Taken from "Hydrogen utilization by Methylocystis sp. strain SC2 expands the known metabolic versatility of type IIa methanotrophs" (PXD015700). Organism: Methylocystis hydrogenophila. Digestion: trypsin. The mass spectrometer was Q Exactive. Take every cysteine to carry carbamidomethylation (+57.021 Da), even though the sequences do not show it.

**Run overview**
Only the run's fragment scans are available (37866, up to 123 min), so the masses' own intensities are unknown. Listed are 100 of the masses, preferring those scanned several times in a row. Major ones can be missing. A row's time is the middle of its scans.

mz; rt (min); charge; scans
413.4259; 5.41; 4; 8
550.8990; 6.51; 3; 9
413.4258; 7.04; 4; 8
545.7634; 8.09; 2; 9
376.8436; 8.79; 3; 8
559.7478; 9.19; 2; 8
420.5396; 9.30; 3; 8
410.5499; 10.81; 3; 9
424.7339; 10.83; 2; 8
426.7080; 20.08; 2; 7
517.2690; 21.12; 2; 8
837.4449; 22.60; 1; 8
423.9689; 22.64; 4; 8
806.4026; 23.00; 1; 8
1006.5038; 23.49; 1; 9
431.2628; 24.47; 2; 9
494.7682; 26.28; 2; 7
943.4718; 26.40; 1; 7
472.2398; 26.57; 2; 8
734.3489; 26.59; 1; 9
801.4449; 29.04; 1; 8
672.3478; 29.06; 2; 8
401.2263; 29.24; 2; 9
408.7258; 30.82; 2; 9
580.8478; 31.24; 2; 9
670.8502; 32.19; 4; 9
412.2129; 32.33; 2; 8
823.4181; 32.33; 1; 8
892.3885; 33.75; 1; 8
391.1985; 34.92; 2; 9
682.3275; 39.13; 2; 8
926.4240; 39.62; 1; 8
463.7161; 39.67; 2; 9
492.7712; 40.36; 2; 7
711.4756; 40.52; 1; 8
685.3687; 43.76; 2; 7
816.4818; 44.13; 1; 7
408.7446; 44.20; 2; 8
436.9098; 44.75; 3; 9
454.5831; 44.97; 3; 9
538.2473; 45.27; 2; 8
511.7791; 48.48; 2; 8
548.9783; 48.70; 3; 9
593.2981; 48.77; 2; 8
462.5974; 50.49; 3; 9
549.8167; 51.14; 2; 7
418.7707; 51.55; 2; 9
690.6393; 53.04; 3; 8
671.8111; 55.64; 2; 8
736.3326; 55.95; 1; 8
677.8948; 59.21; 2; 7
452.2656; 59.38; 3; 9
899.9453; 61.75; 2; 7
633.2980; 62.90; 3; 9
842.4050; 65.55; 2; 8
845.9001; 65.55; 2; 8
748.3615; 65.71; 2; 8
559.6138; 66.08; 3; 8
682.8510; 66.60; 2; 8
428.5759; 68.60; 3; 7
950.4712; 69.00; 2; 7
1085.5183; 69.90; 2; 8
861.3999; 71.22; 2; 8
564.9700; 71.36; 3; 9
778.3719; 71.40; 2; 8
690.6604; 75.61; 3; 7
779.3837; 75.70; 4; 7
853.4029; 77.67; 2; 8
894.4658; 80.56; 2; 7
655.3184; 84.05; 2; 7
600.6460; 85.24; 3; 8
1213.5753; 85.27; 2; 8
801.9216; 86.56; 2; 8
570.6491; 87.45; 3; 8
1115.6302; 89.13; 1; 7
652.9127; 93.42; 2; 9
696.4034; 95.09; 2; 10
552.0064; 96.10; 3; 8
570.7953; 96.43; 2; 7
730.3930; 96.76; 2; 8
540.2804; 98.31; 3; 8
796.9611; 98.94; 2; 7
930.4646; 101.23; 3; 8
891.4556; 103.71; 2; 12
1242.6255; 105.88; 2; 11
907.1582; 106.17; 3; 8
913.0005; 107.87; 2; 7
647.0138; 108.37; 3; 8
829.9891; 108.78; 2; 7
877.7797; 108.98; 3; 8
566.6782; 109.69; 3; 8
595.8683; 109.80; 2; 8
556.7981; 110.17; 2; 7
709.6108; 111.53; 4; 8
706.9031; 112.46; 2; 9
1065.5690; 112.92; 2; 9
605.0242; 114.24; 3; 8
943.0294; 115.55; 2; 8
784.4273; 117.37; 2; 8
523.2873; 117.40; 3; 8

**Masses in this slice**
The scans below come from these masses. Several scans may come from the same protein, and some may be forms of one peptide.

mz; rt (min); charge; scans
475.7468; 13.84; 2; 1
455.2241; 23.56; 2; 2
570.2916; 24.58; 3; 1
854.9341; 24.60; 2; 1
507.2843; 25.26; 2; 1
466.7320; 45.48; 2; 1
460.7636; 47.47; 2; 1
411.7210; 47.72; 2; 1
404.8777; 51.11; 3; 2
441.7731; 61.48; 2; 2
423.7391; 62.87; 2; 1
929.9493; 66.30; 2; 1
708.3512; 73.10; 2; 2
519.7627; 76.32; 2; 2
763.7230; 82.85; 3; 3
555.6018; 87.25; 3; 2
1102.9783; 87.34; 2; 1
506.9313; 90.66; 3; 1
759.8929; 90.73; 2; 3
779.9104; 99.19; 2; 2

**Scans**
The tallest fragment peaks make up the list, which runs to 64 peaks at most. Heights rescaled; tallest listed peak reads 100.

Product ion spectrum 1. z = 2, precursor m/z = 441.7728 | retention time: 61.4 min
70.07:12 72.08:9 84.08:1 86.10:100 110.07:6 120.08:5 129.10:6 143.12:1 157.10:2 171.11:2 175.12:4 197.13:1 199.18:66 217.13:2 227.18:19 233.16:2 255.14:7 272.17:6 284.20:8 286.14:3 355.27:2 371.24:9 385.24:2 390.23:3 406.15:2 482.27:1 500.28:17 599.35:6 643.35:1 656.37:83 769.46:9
Peaks accounted for:
m/z 175.12: y1 +R
m/z 272.17: y2 +P
m/z 371.24: y3 +V
m/z 500.28: y4 +E
m/z 599.35: y5 +V
m/z 656.37: y6 +G
m/z 769.46: y7 +L
m/z 385.24: y7²⁺
m/z 227.18: b2 +LL
m/z 284.20: b3 +G
m/z 255.14: y2-NH3
m/z 482.27: y4-H2O
m/z 199.18: a2
m/z 129.10: int. GV-CO
m/z 143.12: int. LG-CO
m/z 157.10: int. GV
m/z 171.11: int. LG
m/z 197.13: int. VP
m/z 286.14: int. GVE
m/z 70.07: imm P
m/z 72.08: imm V
m/z 86.10: imm L/I
Putative peptide: LLGVEVPR, probability 99%

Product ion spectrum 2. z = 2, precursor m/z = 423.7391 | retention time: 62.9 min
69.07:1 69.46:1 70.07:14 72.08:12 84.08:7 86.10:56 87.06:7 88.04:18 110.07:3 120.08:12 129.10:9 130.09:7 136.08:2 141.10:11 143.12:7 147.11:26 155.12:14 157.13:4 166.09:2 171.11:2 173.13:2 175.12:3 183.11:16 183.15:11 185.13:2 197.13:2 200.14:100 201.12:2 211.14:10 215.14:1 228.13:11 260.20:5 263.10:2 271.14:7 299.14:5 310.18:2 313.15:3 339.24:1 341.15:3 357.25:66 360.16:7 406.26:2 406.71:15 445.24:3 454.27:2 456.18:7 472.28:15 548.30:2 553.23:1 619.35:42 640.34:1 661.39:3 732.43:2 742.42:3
Peaks accounted for:
m/z 147.11: y1 +K
m/z 260.20: y2 +I
m/z 357.25: y3 +P
m/z 472.28: y4 +D
m/z 619.35: y5 +F
m/z 310.18: y5²⁺
m/z 732.43: y6 +I
m/z 228.13: b2 +NI
m/z 129.10: y1-H2O
m/z 130.09: y1-NH3
m/z 339.24: y3-H2O
m/z 454.27: y4-H2O
m/z 87.06: a1
m/z 200.14: a2
m/z 183.15: int. PI-CO
m/z 211.14: int. PI
m/z 263.10: int. FD
m/z 360.16: int. FDP
m/z 70.07: imm P
m/z 84.08: imm K-NH3
m/z 86.10: imm L/I
m/z 88.04: imm D
m/z 120.08: imm F
Putative peptide: NIFDPIK, probability 99%

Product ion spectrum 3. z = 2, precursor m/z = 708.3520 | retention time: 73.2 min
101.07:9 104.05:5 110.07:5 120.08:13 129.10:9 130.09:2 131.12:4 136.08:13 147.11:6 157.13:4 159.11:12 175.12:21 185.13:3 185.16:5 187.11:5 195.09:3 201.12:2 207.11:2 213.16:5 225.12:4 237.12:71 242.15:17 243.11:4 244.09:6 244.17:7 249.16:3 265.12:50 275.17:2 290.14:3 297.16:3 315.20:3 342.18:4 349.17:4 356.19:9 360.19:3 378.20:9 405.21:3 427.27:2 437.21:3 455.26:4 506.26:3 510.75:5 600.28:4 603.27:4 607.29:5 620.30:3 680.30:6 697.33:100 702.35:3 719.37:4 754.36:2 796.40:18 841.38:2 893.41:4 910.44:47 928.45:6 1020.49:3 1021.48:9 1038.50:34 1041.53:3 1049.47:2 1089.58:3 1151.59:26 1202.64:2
Peaks accounted for:
m/z 175.12: y1 +R
m/z 290.14: y2 +D
m/z 437.21: y3 +F
m/z 600.28: y4 +Y
m/z 697.33: y5 +P
m/z 349.17: y5²⁺
m/z 796.40: y6 +V
m/z 910.44: y7 +N
m/z 1038.50: y8 +Q
m/z 1151.59: y9 +L
m/z 265.12: b2 +TY
m/z 378.20: b3 +L
m/z 506.26: b4 +Q
m/z 620.30: b5 +N
m/z 719.37: b6 +V
m/z 680.30: y5-NH3
m/z 893.41: y7-NH3
m/z 1020.49: y8-H2O
m/z 1021.48: y8-NH3
m/z 510.75: y8-H2O²⁺
m/z 360.19: b3-H2O
m/z 603.27: b5-NH3
m/z 702.35: b6-NH3
m/z 237.12: a2
m/z 242.15: int. LQ
m/z 243.11: int. QN
m/z 342.18: int. QNV
m/z 356.19: int. LQN
m/z 405.21: int. YLQ
m/z 455.26: int. LQNV
m/z 101.07: imm Q
m/z 120.08: imm F
m/z 136.08: imm Y
Putative peptide: TYLQNVPYFDR, probability 99%

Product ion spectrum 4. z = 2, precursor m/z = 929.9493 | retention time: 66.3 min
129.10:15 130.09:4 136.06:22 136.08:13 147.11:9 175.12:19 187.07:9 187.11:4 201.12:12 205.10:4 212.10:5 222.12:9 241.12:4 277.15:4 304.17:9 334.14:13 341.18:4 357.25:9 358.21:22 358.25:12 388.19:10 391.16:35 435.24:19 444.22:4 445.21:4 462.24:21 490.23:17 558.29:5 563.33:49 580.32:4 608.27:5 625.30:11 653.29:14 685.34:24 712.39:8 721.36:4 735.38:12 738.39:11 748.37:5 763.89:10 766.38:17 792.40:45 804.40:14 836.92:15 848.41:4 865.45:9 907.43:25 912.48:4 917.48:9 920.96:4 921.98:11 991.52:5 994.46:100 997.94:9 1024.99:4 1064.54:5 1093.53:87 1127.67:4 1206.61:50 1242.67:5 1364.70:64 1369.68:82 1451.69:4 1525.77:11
Peaks accounted for:
m/z 175.12: y1 +R
m/z 435.24: y3 +PY
m/z 563.33: y4 +K
m/z 735.38: y6 +GD
m/z 792.40: y7 +G
m/z 907.43: y8 +D
m/z 994.46: y9 +S
m/z 1093.53: y10 +V
m/z 1206.61: y11 +L
m/z 1369.68: y12 +Y
m/z 685.34: y12²⁺
m/z 1525.77: y14 +GV
m/z 836.92: y15²⁺ +F
m/z 187.07: b2 +GE
m/z 334.14: b3 +F
m/z 391.16: b4 +G
m/z 490.23: b5 +V
m/z 653.29: b6 +Y
m/z 766.38: b7 +L
m/z 865.45: b8 +V
m/z 445.21: y8-H2O²⁺
m/z 748.37: b7-H2O
m/z 462.24: a5
m/z 625.30: a6
m/z 738.39: a7
m/z 187.11: int. VS
m/z 205.10: int. FG
m/z 277.15: int. YL
m/z 304.17: int. FGV
m/z 341.18: int. DKP
m/z 136.08: imm Y
Putative peptide: GEFGVYLVSDGGDKPYR, probability 99%

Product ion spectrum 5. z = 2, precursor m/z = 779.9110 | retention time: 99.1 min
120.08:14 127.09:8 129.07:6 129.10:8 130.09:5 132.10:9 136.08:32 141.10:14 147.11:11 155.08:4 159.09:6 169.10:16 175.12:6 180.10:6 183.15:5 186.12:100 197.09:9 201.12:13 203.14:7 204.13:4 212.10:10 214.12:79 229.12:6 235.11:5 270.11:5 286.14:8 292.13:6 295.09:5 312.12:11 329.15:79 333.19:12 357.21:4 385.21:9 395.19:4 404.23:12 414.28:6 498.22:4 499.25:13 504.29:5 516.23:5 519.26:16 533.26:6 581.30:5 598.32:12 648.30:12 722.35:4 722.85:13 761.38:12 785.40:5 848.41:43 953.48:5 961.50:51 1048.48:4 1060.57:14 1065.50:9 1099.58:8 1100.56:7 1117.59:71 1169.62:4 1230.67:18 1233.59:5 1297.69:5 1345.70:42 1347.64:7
Peaks accounted for:
m/z 147.11: y1 +K
m/z 333.19: y2 +W
m/z 404.23: y3 +A
m/z 519.26: y4 +D
m/z 648.30: y5 +E
m/z 761.38: y6 +L
m/z 848.41: y7 +S
m/z 961.50: y8 +I
m/z 1060.57: y9 +V
m/z 1117.59: y10 +G
m/z 1230.67: y11 +I
m/z 1345.70: y12 +D
m/z 214.12: b2 +NV
m/z 329.15: b3 +D
m/z 499.25: b5 +IG
m/z 598.32: b6 +V
m/z 129.10: y1-H2O
m/z 130.09: y1-NH3
m/z 1099.58: y10-H2O
m/z 1100.56: y10-NH3
m/z 197.09: b2-NH3
m/z 312.12: b3-NH3
m/z 581.30: b6-NH3
m/z 186.12: a2
m/z 201.12: int. IS
m/z 229.12: int. DI
m/z 286.14: int. DIG
m/z 357.21: int. GVIS
m/z 385.21: int. VDIG
m/z 159.09: imm W
Putative peptide: NVDIGVISLEDAWK, probability 99%

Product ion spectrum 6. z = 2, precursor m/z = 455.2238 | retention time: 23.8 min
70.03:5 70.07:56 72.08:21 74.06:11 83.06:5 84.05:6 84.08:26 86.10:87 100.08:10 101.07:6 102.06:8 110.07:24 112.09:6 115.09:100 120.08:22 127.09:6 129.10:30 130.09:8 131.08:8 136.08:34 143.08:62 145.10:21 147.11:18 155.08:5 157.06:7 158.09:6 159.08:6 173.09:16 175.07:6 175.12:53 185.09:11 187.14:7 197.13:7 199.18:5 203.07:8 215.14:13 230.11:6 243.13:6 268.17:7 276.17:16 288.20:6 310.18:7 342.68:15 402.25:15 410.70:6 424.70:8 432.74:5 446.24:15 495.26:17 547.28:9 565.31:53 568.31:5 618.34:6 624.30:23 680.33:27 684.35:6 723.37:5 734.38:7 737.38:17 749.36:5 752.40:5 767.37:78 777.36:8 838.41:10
Peaks accounted for:
m/z 175.12: y1 +R
m/z 288.20: y2 +I
m/z 402.25: y3 +N
m/z 565.31: y4 +Y
m/z 680.33: y5 +D
m/z 767.37: y6 +S
m/z 838.41: y7 +A
m/z 143.08: b2 +AA
m/z 230.11: b3 +S
m/z 158.09: y1-NH3
m/z 749.36: y6-H2O
m/z 410.70: y7-H2O²⁺
m/z 115.09: a2
m/z 131.08: int. AS-CO
m/z 159.08: int. AS
m/z 175.07: int. SD-CO
m/z 203.07: int. SD
m/z 86.10: imm L/I
m/z 112.09: imm R-NH3
m/z 136.08: imm Y
Putative peptide: AASDYNIR, probability 99%

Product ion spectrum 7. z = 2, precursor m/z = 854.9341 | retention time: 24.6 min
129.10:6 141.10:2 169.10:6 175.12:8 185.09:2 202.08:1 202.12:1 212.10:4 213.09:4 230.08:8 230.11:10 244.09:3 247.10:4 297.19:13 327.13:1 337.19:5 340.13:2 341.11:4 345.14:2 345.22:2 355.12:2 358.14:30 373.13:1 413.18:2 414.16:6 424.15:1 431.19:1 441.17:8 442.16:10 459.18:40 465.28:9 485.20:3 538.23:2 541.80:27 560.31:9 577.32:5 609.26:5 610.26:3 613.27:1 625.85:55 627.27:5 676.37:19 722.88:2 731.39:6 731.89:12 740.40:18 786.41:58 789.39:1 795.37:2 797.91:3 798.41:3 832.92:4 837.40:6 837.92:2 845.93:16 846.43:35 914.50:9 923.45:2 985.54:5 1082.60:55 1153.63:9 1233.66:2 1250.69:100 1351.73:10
Peaks accounted for:
m/z 175.12: y1 +R
m/z 345.22: y3 +GL
m/z 560.31: y5 +SQ
m/z 786.41: y7 +PE
m/z 914.50: y8 +K
m/z 985.54: y9 +A
m/z 1082.60: y10 +P
m/z 541.80: y10²⁺
m/z 1153.63: y11 +A
m/z 577.32: y11²⁺
m/z 1250.69: y12 +P
m/z 625.85: y12²⁺
m/z 1351.73: y13 +T
m/z 676.37: y13²⁺
m/z 740.40: y14²⁺ +Q
m/z 797.91: y15²⁺ +D
m/z 230.08: b2 +ND
m/z 358.14: b3 +Q
m/z 459.18: b4 +T
m/z 627.27: b6 +PA
m/z 795.37: b8 +PA
m/z 923.45: b9 +K
m/z 1233.66: y12-NH3
m/z 731.39: y14-H2O²⁺
m/z 731.89: y14-NH3²⁺
m/z 789.39: y15-NH3²⁺
m/z 340.13: b3-H2O
m/z 341.11: b3-NH3
m/z 441.17: b4-H2O
m/z 442.16: b4-NH3
m/z 538.23: b5-H2O
m/z 609.26: b6-H2O
m/z 202.08: a2
m/z 431.19: a4
m/z 845.93: prec-H2O²⁺
m/z 846.43: prec-NH3²⁺
m/z 141.10: int. PA-CO
m/z 169.10: int. PA
m/z 202.12: int. QT-CO
m/z 212.10: int. QT-H2O
m/z 230.11: int. QT
m/z 244.09: int. DQ
m/z 297.19: int. PAK
m/z 327.13: int. DQT-H2O
m/z 337.19: int. PAPA
m/z 345.14: int. DQT
m/z 465.28: int. PAPAK
m/z 798.41: y15²⁺ 13C
Putative peptide: NDQTPAPAKPESQGLR, probability 99%

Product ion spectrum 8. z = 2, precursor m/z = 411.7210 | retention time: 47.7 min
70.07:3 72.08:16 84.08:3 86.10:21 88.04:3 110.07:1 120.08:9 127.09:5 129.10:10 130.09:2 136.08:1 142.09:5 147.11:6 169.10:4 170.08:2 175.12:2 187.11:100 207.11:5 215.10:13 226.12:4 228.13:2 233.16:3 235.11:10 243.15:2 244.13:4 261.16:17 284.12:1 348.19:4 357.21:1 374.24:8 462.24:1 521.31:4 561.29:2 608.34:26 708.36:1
Peaks accounted for:
m/z 147.11: y1 +K
m/z 261.16: y2 +N
m/z 374.24: y3 +L
m/z 521.31: y4 +F
m/z 608.34: y5 +S
m/z 215.10: b2 +DV
m/z 129.10: y1-H2O
m/z 130.09: y1-NH3
m/z 243.15: y2-H2O
m/z 244.13: y2-NH3
m/z 357.21: y3-NH3
m/z 284.12: b3-H2O
m/z 88.04: a1
m/z 187.11: a2
m/z 207.11: int. SF-CO
m/z 228.13: int. LN
m/z 235.11: int. SF
m/z 348.19: int. SFL
m/z 462.24: int. SFLN
m/z 72.08: imm V
m/z 84.08: imm K-NH3
m/z 86.10: imm L/I
m/z 120.08: imm F
Putative peptide: DVSFLNK, probability 99%

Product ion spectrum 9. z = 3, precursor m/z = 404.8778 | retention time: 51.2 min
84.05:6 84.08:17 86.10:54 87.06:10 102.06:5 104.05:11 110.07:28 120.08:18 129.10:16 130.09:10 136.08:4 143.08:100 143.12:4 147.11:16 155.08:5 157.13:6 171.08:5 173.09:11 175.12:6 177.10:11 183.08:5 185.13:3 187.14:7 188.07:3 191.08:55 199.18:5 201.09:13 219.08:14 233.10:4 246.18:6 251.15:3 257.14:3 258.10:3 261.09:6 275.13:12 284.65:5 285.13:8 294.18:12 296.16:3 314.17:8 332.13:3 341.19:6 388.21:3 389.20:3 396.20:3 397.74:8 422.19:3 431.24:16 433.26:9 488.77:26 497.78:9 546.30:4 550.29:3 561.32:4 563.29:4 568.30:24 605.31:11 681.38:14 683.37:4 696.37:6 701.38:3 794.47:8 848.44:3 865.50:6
Peaks accounted for:
m/z 147.11: y1 +K
m/z 294.18: y2 +F
m/z 431.24: y3 +H
m/z 568.30: y4 +H
m/z 284.65: y4²⁺
m/z 681.38: y5 +I
m/z 341.19: y5²⁺
m/z 794.47: y6 +L
m/z 397.74: y6²⁺
m/z 865.50: y7 +A
m/z 433.26: y7²⁺
m/z 497.78: y8²⁺ +E
m/z 563.29: y9²⁺ +M
m/z 219.08: b2 +SM
m/z 129.10: y1-H2O
m/z 130.09: y1-NH3
m/z 550.29: y4-H2O
m/z 488.77: y8-H2O²⁺
m/z 191.08: a2
m/z 157.13: int. AL-CO
m/z 173.09: int. EA-CO
m/z 183.08: int. EA-H2O
m/z 185.13: int. AL
m/z 201.09: int. EA
m/z 233.10: int. ME-CO
m/z 251.15: int. IH
m/z 257.14: int. HF-CO
m/z 261.09: int. ME
m/z 275.13: int. HH
m/z 285.13: int. HF
m/z 296.16: int. EAL-H2O
m/z 314.17: int. EAL
m/z 332.13: int. MEA
m/z 388.21: int. IHH
m/z 422.19: int. HHF
m/z 84.05: imm E-H2O
m/z 84.08: imm K-NH3
m/z 86.10: imm L/I
m/z 102.06: imm E
m/z 104.05: imm M
m/z 110.07: imm H
m/z 120.08: imm F
Putative peptide: SMEALIHHFK, probability 99%

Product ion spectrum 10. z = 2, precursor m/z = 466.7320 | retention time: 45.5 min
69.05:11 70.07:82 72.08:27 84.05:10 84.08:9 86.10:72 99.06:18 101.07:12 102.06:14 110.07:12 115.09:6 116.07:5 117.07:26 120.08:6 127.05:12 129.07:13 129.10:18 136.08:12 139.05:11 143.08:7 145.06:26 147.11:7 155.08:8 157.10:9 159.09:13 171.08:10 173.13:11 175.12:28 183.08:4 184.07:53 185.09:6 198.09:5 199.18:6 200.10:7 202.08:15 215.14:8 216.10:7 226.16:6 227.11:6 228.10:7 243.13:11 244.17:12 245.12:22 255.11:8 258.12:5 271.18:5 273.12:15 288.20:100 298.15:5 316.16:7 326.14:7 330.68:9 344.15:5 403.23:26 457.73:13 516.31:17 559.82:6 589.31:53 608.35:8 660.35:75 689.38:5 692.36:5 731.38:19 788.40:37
Peaks accounted for:
m/z 175.12: y1 +R
m/z 288.20: y2 +L
m/z 403.23: y3 +D
m/z 589.31: y4 +W
m/z 660.35: y5 +A
m/z 330.68: y5²⁺
m/z 731.38: y6 +A
m/z 788.40: y7 +G
m/z 145.06: b2 +GS
m/z 202.08: b3 +G
m/z 273.12: b4 +A
m/z 344.15: b5 +A
m/z 271.18: y2-NH3
m/z 127.05: b2-H2O
m/z 184.07: b3-H2O
m/z 255.11: b4-H2O
m/z 326.14: b5-H2O
m/z 117.07: a2
m/z 245.12: a4
m/z 316.16: a5
m/z 457.73: prec-H2O²⁺
m/z 101.07: int. GA-CO
m/z 115.09: int. AA-CO
m/z 129.07: int. GA
m/z 143.08: int. AA
m/z 198.09: int. SGA-H2O
m/z 200.10: int. GAA
m/z 216.10: int. SGA
m/z 258.12: int. AW
m/z 86.10: imm L/I
m/z 159.09: imm W
Putative peptide: GSGAAWDLR, probability 99%

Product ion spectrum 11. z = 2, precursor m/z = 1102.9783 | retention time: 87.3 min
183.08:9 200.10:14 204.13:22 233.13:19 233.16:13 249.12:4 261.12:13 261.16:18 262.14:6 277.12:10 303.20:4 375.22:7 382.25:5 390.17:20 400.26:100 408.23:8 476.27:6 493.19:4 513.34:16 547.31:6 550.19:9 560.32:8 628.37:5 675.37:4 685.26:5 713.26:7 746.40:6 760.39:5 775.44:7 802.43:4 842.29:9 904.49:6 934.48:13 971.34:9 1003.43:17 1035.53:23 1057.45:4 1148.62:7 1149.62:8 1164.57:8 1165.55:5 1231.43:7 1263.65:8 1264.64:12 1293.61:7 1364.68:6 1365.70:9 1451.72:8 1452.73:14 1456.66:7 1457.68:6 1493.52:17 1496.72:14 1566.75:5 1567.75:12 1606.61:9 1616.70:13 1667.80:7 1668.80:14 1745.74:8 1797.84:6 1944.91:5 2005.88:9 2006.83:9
Peaks accounted for:
m/z 204.13: y2 +GK
m/z 303.20: y3 +V
m/z 400.26: y4 +P
m/z 513.34: y5 +I
m/z 628.37: y6 +D
m/z 775.44: y7 +F
m/z 904.49: y8 +E
m/z 1035.53: y9 +M
m/z 1164.57: y10 +E
m/z 1293.61: y11 +E
m/z 1456.66: y12 +Y
m/z 1616.70: y13 +C
m/z 1745.74: y14 +E
m/z 2005.88: y16 +PY
m/z 1003.43: y16²⁺
m/z 200.10: b2 +AQ
m/z 382.25: y4-H2O
m/z 183.08: b2-NH3
m/z 233.13: int. PY-CO
m/z 249.12: int. EF-CO
m/z 261.12: int. PY
m/z 277.12: int. EF
m/z 390.17: int. PYE
m/z 550.19: int. PYEC
Putative peptide: AQPYECYEEMEFDIPVGK, probability 99%
Probable second peptide in the scan: IFFETDSTDLTSTAQATLDK (2+), giving b2 261.16, y2 262.14, y3 375.22, b3 408.23, y4 476.27, y5 547.31, y6 675.37, y7 746.40, y9 934.48, y11 1148.62, y12 1263.65, y14 1451.72, y15 1566.75, y16 1667.80

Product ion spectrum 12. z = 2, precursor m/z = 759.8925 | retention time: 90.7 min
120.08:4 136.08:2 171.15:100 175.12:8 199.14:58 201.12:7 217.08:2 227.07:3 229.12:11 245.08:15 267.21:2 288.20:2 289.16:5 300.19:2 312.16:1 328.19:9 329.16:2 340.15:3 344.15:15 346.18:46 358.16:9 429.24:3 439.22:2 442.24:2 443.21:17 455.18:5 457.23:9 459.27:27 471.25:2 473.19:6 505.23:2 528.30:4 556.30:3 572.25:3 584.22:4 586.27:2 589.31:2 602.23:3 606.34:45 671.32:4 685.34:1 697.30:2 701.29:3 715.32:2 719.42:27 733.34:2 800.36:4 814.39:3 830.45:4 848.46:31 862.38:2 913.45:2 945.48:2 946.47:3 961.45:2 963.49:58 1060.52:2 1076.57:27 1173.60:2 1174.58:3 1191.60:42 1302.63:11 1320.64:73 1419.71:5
Peaks accounted for:
m/z 175.12: y1 +R
m/z 289.16: y2 +N
m/z 346.18: y3 +G
m/z 459.27: y4 +I
m/z 606.34: y5 +F
m/z 719.42: y6 +L
m/z 848.46: y7 +E
m/z 963.49: y8 +D
m/z 1076.57: y9 +L
m/z 1191.60: y10 +D
m/z 1320.64: y11 +E
m/z 1419.71: y12 +V
m/z 199.14: b2 +VV
m/z 328.19: b3 +E
m/z 443.21: b4 +D
m/z 556.30: b5 +L
m/z 671.32: b6 +D
m/z 800.36: b7 +E
m/z 913.45: b8 +L
m/z 1060.52: b9 +F
m/z 1173.60: b10 +I
m/z 329.16: y3-NH3
m/z 442.24: y4-NH3
m/z 589.31: y5-NH3
m/z 830.45: y7-H2O
m/z 945.48: y8-H2O
m/z 946.47: y8-NH3
m/z 1174.58: y10-NH3
m/z 1302.63: y11-H2O
m/z 171.15: a2
m/z 300.19: a3
m/z 528.30: a5
m/z 201.12: int. VE-CO
m/z 217.08: int. ED-CO
m/z 227.07: int. ED-H2O
m/z 229.12: int. VE
m/z 245.08: int. ED
m/z 340.15: int. EDL-H2O
m/z 344.15: int. VED
m/z 358.16: int. EDL
m/z 457.23: int. VEDL
m/z 471.25: int. LDEL
m/z 473.19: int. EDLD
m/z 505.23: int. DELF
m/z 120.08: imm F
Putative peptide: VVEDLDELFIGNR, probability 99%

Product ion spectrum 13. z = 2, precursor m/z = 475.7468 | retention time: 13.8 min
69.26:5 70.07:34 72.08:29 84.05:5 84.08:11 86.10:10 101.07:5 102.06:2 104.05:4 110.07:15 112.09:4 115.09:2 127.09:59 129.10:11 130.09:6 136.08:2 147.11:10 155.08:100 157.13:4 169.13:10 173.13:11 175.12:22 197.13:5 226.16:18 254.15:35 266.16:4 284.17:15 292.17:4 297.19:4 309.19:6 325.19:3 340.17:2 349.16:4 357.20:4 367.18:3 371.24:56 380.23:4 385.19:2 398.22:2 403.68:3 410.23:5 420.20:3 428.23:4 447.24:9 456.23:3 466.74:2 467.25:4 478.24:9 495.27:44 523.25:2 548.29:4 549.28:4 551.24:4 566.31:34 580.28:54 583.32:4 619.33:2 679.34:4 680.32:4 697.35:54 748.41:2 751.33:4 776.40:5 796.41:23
Peaks accounted for:
m/z 147.11: y1 +K
m/z 284.17: y2 +H
m/z 398.22: y3 +N
m/z 495.27: y4 +P
m/z 566.31: y5 +A
m/z 697.35: y6 +M
m/z 796.41: y7 +V
m/z 447.24: y8²⁺ +P
m/z 155.08: b2 +GP
m/z 254.15: b3 +V
m/z 385.19: b4 +M
m/z 456.23: b5 +A
m/z 129.10: y1-H2O
m/z 130.09: y1-NH3
m/z 266.16: y2-H2O
m/z 478.24: y4-NH3
m/z 549.28: y5-NH3
m/z 680.32: y6-NH3
m/z 367.18: b4-H2O
m/z 127.09: a2
m/z 226.16: a3
m/z 357.20: a4
m/z 428.23: a5
m/z 466.74: prec-H2O²⁺
m/z 169.13: int. PV-CO
m/z 197.13: int. PV
m/z 349.16: int. PNH
m/z 420.20: int. APNH
m/z 70.07: imm P
m/z 72.08: imm V
m/z 84.08: imm K-NH3
m/z 104.05: imm M
m/z 110.07: imm H
Putative peptide: GPVMAPNHK, probability 99%

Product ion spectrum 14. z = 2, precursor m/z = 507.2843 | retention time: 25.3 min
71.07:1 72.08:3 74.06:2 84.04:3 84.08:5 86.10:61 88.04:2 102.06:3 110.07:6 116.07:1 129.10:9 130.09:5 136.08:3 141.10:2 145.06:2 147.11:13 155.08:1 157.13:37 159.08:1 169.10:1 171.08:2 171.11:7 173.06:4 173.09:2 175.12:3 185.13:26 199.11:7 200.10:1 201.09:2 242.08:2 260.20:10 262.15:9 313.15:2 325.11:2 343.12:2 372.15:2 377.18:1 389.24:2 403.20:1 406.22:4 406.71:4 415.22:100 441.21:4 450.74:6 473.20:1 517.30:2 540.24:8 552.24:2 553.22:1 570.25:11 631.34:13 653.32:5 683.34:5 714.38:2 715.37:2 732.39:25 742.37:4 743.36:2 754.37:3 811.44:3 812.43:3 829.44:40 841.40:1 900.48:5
Peaks accounted for:
m/z 147.11: y1 +K
m/z 260.20: y2 +L
m/z 389.24: y3 +E
m/z 517.30: y4 +Q
m/z 631.34: y5 +N
m/z 732.39: y6 +T
m/z 829.44: y7 +P
m/z 415.22: y7²⁺
m/z 900.48: y8 +A
m/z 450.74: y8²⁺
m/z 185.13: b2 +IA
m/z 754.37: b7
m/z 129.10: y1-H2O
m/z 130.09: y1-NH3
m/z 714.38: y6-H2O
m/z 715.37: y6-NH3
m/z 811.44: y7-H2O
m/z 406.22: y7-H2O²⁺
m/z 406.71: y7-NH3²⁺
m/z 157.13: a2
m/z 141.10: int. AP-CO
m/z 169.10: int. AP
m/z 171.11: int. PT-CO
m/z 199.11: int. PT
m/z 313.15: int. PTN
m/z 372.15: int. NQE
m/z 441.21: int. PTNQ
m/z 473.20: int. TNQE
m/z 570.25: int. PTNQE
m/z 683.34: int. PTNQEL
m/z 74.06: imm T
m/z 84.04: imm E-H2O
m/z 84.08: imm K-NH3
m/z 86.10: imm L/I
m/z 102.06: imm E
Putative peptide: IAPTNQELK, probability 99%

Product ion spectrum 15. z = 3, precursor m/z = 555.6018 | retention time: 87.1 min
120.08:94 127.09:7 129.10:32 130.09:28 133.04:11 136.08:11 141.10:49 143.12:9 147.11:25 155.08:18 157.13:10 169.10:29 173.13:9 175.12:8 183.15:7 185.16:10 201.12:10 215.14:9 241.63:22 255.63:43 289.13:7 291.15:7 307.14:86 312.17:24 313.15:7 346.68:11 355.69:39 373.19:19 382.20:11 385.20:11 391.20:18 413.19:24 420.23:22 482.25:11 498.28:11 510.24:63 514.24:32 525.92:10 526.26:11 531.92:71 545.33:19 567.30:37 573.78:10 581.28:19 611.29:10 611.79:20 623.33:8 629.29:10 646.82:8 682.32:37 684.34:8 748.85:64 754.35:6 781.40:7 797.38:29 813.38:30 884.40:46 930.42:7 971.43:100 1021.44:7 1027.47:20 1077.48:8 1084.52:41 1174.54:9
Peaks accounted for:
m/z 147.11: y1 +K
m/z 307.14: y2 +C
m/z 420.23: y3 +L
m/z 567.30: y4 +F
m/z 682.32: y5 +D
m/z 884.40: y7 +AM
m/z 971.43: y8 +S
m/z 1084.52: y9 +L
m/z 611.29: y10²⁺ +H
m/z 646.82: y11²⁺ +A
m/z 748.85: y13²⁺ +GF
m/z 797.38: y14²⁺ +P
m/z 531.92: y14³⁺
m/z 169.10: b2 +AP
m/z 373.19: b4 +GF
m/z 581.28: b6 +AH
m/z 291.15: b6²⁺
m/z 781.40: b8 +LS
m/z 391.20: b8²⁺
m/z 129.10: y1-H2O
m/z 130.09: y1-NH3
m/z 289.13: y2-H2O
m/z 382.20: b8-H2O²⁺
m/z 141.10: a2
m/z 127.09: int. PG-CO
m/z 155.08: int. PG
m/z 173.13: int. LS-CO
m/z 201.12: int. LS
m/z 413.19: int. GFAH
m/z 510.24: int. PGFAH
m/z 623.33: int. PGFAHL
m/z 120.08: imm F
m/z 133.04: imm C(cam)
Putative peptide: APGFAHLSAMDFLCK, probability 99%

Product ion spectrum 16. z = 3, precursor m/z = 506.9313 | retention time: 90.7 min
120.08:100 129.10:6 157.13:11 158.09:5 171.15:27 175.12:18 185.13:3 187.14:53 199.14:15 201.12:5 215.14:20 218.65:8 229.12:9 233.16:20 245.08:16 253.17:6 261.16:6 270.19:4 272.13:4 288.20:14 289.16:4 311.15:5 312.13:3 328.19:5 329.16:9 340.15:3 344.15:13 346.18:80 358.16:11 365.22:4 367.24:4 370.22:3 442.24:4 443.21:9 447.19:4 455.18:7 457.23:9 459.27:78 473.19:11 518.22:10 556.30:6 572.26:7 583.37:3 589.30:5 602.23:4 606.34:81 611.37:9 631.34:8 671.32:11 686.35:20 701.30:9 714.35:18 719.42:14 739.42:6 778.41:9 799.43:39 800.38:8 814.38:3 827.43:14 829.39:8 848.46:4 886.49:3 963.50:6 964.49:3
The same neutral mass as scan 12, in a different charge state and at about the same time. The peaks in common include scan 12's y1, y2, y3, y4, y5, y6, y7 and y8.
Peaks accounted for:
m/z 175.12: y1 +R
m/z 289.16: y2 +N
m/z 346.18: y3 +G
m/z 459.27: y4 +I
m/z 606.34: y5 +F
m/z 719.42: y6 +L
m/z 848.46: y7 +E
m/z 963.50: y8 +D
m/z 199.14: b2 +VV
m/z 328.19: b3 +E
m/z 443.21: b4 +D
m/z 556.30: b5 +L
m/z 671.32: b6 +D
m/z 158.09: y1-NH3
m/z 272.13: y2-NH3
m/z 329.16: y3-NH3
m/z 442.24: y4-NH3
m/z 589.30: y5-NH3
m/z 171.15: a2
m/z 201.12: int. VE-CO
m/z 229.12: int. VE
m/z 233.16: int. LF-CO
m/z 245.08: int. ED
m/z 261.16: int. LF
m/z 340.15: int. EDL-H2O
m/z 344.15: int. VED
m/z 358.16: int. EDL
m/z 457.23: int. VEDL
m/z 473.19: int. EDLD
m/z 120.08: imm F
Putative peptide: VVEDLDELFIGNR, probability 99%

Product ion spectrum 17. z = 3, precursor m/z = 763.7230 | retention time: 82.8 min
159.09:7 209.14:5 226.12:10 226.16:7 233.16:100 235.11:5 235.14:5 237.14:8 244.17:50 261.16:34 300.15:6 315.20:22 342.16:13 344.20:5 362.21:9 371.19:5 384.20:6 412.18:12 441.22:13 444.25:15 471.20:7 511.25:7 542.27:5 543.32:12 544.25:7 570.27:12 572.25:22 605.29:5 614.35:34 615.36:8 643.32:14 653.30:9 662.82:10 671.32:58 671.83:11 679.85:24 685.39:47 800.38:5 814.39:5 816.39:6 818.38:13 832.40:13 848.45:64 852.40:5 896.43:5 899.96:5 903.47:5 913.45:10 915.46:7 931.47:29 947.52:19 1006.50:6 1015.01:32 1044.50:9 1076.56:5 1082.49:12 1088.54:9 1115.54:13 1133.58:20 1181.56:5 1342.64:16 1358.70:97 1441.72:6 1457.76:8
Peaks accounted for:
m/z 244.17: y2 +PK
m/z 315.20: y3 +A
m/z 444.25: y4 +E
m/z 543.32: y5 +V
m/z 614.35: y6 +A
m/z 685.39: y7 +A
m/z 848.45: y8 +Y
m/z 947.52: y9 +V
m/z 1076.56: y10 +E
m/z 1133.58: y11 +G
m/z 1358.70: y13 +PQ
m/z 679.85: y13²⁺
m/z 1457.76: y14 +V
m/z 899.96: y17²⁺ +GFH
m/z 643.32: y18³⁺ +E
m/z 1015.01: y19²⁺ +T
m/z 1088.54: y20²⁺ +F
m/z 261.16: b2 +LF
m/z 362.21: b3 +T
m/z 832.40: b7
m/z 931.47: b8 +V
m/z 1342.64: b12
m/z 671.83: b12²⁺
m/z 1441.72: b13 +V
m/z 226.16: y2-H2O
m/z 344.20: b3-H2O
m/z 814.39: b7-H2O
m/z 913.45: b8-H2O
m/z 662.82: b12-H2O²⁺
m/z 233.16: a2
m/z 903.47: a8
m/z 209.14: int. HV-CO
m/z 226.12: int. PQ
m/z 235.11: int. YA
m/z 237.14: int. HV
m/z 300.15: int. AVE
m/z 342.16: int. GFH
m/z 371.19: int. AAVE
m/z 412.18: int. PQGE
m/z 441.22: int. GFHV
m/z 471.20: int. EGFH
m/z 511.25: int. PQGEV
Putative peptide: LFTEGFHVPQGEVYAAVEAPK, probability 99%

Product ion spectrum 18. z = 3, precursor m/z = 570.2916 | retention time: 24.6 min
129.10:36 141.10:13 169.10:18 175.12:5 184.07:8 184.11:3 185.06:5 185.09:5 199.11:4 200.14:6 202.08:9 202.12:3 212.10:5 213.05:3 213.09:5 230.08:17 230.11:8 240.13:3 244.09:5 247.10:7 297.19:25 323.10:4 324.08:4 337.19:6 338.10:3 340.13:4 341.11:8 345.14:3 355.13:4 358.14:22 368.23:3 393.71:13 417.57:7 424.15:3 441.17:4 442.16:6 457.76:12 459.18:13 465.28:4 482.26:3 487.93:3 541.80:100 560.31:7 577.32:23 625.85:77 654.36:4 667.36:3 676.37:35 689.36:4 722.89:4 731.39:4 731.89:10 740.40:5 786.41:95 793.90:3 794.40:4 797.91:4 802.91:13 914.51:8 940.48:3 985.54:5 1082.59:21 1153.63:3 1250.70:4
Same neutral mass as scan 7, in a different charge state and at about the same time. Shared peaks include that scan's y10, y10²⁺, y11, y11²⁺, y12²⁺, y13²⁺, y14²⁺ and y15²⁺.
Peaks accounted for:
m/z 175.12: y1 +R
m/z 560.31: y5
m/z 689.36: y6 +E
m/z 786.41: y7 +P
m/z 393.71: y7²⁺
m/z 914.51: y8 +K
m/z 457.76: y8²⁺
m/z 985.54: y9 +A
m/z 1082.59: y10 +P
m/z 541.80: y10²⁺
m/z 1153.63: y11 +A
m/z 577.32: y11²⁺
m/z 625.85: y12²⁺ +P
m/z 676.37: y13²⁺ +T
m/z 740.40: y14²⁺ +Q
m/z 797.91: y15²⁺ +D
m/z 230.08: b2 +ND
m/z 358.14: b3 +Q
m/z 459.18: b4 +T
m/z 667.36: y13-H2O²⁺
m/z 731.39: y14-H2O²⁺
m/z 731.89: y14-NH3²⁺
m/z 213.05: b2-NH3
m/z 340.13: b3-H2O
m/z 341.11: b3-NH3
m/z 441.17: b4-H2O
m/z 442.16: b4-NH3
m/z 202.08: a2
m/z 141.10: int. PA-CO
m/z 169.10: int. PA
m/z 199.11: int. TP
m/z 200.14: int. AK
m/z 202.12: int. QT-CO
m/z 212.10: int. QT-H2O
m/z 230.11: int. QT
m/z 240.13: int. APA
m/z 244.09: int. DQ
m/z 297.19: int. PAK
m/z 337.19: int. PAPA
m/z 345.14: int. DQT
m/z 368.23: int. APAK
m/z 465.28: int. PAPAK
Putative peptide: NDQTPAPAKPESQGLR, probability 99%

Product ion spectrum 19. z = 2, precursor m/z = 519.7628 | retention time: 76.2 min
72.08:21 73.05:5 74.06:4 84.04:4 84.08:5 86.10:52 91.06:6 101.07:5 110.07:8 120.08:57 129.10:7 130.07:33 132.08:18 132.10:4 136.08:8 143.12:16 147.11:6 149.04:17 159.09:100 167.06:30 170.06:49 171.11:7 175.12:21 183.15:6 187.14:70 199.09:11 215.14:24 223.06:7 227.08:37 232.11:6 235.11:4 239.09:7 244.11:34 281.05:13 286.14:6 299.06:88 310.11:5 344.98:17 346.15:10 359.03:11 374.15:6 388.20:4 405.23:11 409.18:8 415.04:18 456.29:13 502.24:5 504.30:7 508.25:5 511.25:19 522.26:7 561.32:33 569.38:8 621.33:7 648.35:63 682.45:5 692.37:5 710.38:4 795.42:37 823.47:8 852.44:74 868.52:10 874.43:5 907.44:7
Peaks accounted for:
m/z 175.12: y1 +R
m/z 405.23: y3 +MV
m/z 561.32: y5 +GV
m/z 648.35: y6 +S
m/z 795.42: y7 +F
m/z 852.44: y8 +G
m/z 244.11: b2 +WG
m/z 388.20: y3-NH3
m/z 511.25: prec-NH3²⁺
m/z 72.08: imm V
m/z 120.08: imm F
m/z 159.09: imm W
Putative peptide: WGFSGVMVR, probability 99%

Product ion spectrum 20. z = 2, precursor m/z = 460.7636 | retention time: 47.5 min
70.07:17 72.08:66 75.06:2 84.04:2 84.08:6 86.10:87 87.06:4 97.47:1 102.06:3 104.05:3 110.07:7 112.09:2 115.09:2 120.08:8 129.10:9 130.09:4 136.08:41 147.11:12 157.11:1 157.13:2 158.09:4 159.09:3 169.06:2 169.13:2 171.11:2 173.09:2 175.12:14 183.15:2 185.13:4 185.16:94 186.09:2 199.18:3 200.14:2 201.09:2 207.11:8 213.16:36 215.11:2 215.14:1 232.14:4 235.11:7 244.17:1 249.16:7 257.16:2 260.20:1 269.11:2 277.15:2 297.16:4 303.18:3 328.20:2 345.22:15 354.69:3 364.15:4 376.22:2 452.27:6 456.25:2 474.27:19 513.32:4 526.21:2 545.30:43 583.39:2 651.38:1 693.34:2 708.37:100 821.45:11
Peaks accounted for:
m/z 175.12: y1 +R
m/z 232.14: y2 +G
m/z 345.22: y3 +I
m/z 474.27: y4 +E
m/z 545.30: y5 +A
m/z 708.37: y6 +Y
m/z 354.69: y6²⁺
m/z 821.45: y7 +L
m/z 213.16: b2 +VL
m/z 376.22: b3 +Y
m/z 157.11: y1-H2O
m/z 158.09: y1-NH3
m/z 215.11: y2-NH3
m/z 328.20: y3-NH3
m/z 456.25: y4-H2O
m/z 185.16: a2
m/z 171.11: int. IG
m/z 173.09: int. AE-CO
m/z 201.09: int. AE
m/z 207.11: int. YA-CO
m/z 235.11: int. YA
m/z 249.16: int. LY-CO
m/z 277.15: int. LY
m/z 364.15: int. YAE
m/z 72.08: imm V
m/z 84.04: imm E-H2O
m/z 86.10: imm L/I
m/z 102.06: imm E
m/z 112.09: imm R-NH3
m/z 136.08: imm Y
Putative peptide: VLYAEIGR, probability 99%

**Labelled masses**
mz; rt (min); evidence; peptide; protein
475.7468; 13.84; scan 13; GPVMAPNHK; nuoD
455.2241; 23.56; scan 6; AASDYNIR; SulP family inorganic anion transporter (A0A3G8M878)
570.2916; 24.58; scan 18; NDQTPAPAKPESQGLR; nuoD
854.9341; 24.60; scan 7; NDQTPAPAKPESQGLR; nuoD
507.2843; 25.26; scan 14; IAPTNQELK; SulP family inorganic anion transporter (A0A3G8M878)
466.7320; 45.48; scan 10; GSGAAWDLR; nuoD
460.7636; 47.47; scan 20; VLYAEIGR; nuoD
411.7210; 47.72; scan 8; DVSFLNK; SulP family inorganic anion transporter (A0A3G8M878)
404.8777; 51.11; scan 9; SMEALIHHFK; nuoD
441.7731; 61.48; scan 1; LLGVEVPR; nuoD
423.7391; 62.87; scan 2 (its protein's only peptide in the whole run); NIFDPIK; DUF938 domain-containing protein (A0A3G8M8J1) (rests on one peptide)
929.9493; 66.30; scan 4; GEFGVYLVSDGGDKPYR; nuoD
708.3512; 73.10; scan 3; TYLQNVPYFDR; nuoD
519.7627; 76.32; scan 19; WGFSGVMVR; nuoD
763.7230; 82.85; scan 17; LFTEGFHVPQGEVYAAVEAPK; nuoD
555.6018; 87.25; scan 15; APGFAHLSAMDFLCK; nuoD
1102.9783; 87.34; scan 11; AQPYECYEEMEFDIPVGK; nuoD
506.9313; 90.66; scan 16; VVEDLDELFIGNR; nuoD
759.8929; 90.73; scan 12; VVEDLDELFIGNR; nuoD
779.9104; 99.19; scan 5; NVDIGVISLEDAWK; nuoD

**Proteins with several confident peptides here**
- Scans 1, 3, 4, 5, 7, 9, 10, 11, 12, 13, 15, 16, 17, 18, 19 and 20: 14 peptides of NADH-quinone oxidoreductase subunit D (nuoD, A0A3G8M0D9, Methylocystis rosea). These scans cover residues 2-17, 67-77, 97-104, 111-118, 193-205, 211-242, 244-261, 297-305, 317-364 and 369-383 of its 406 residues.
- Scans 6, 8 and 14: 3 peptides of SulP family inorganic anion transporter (EHO51_11990, A0A3G8M878, Methylocystis rosea). These scans cover residues 294-302, 449-455 and 495-502 of its 521 residues.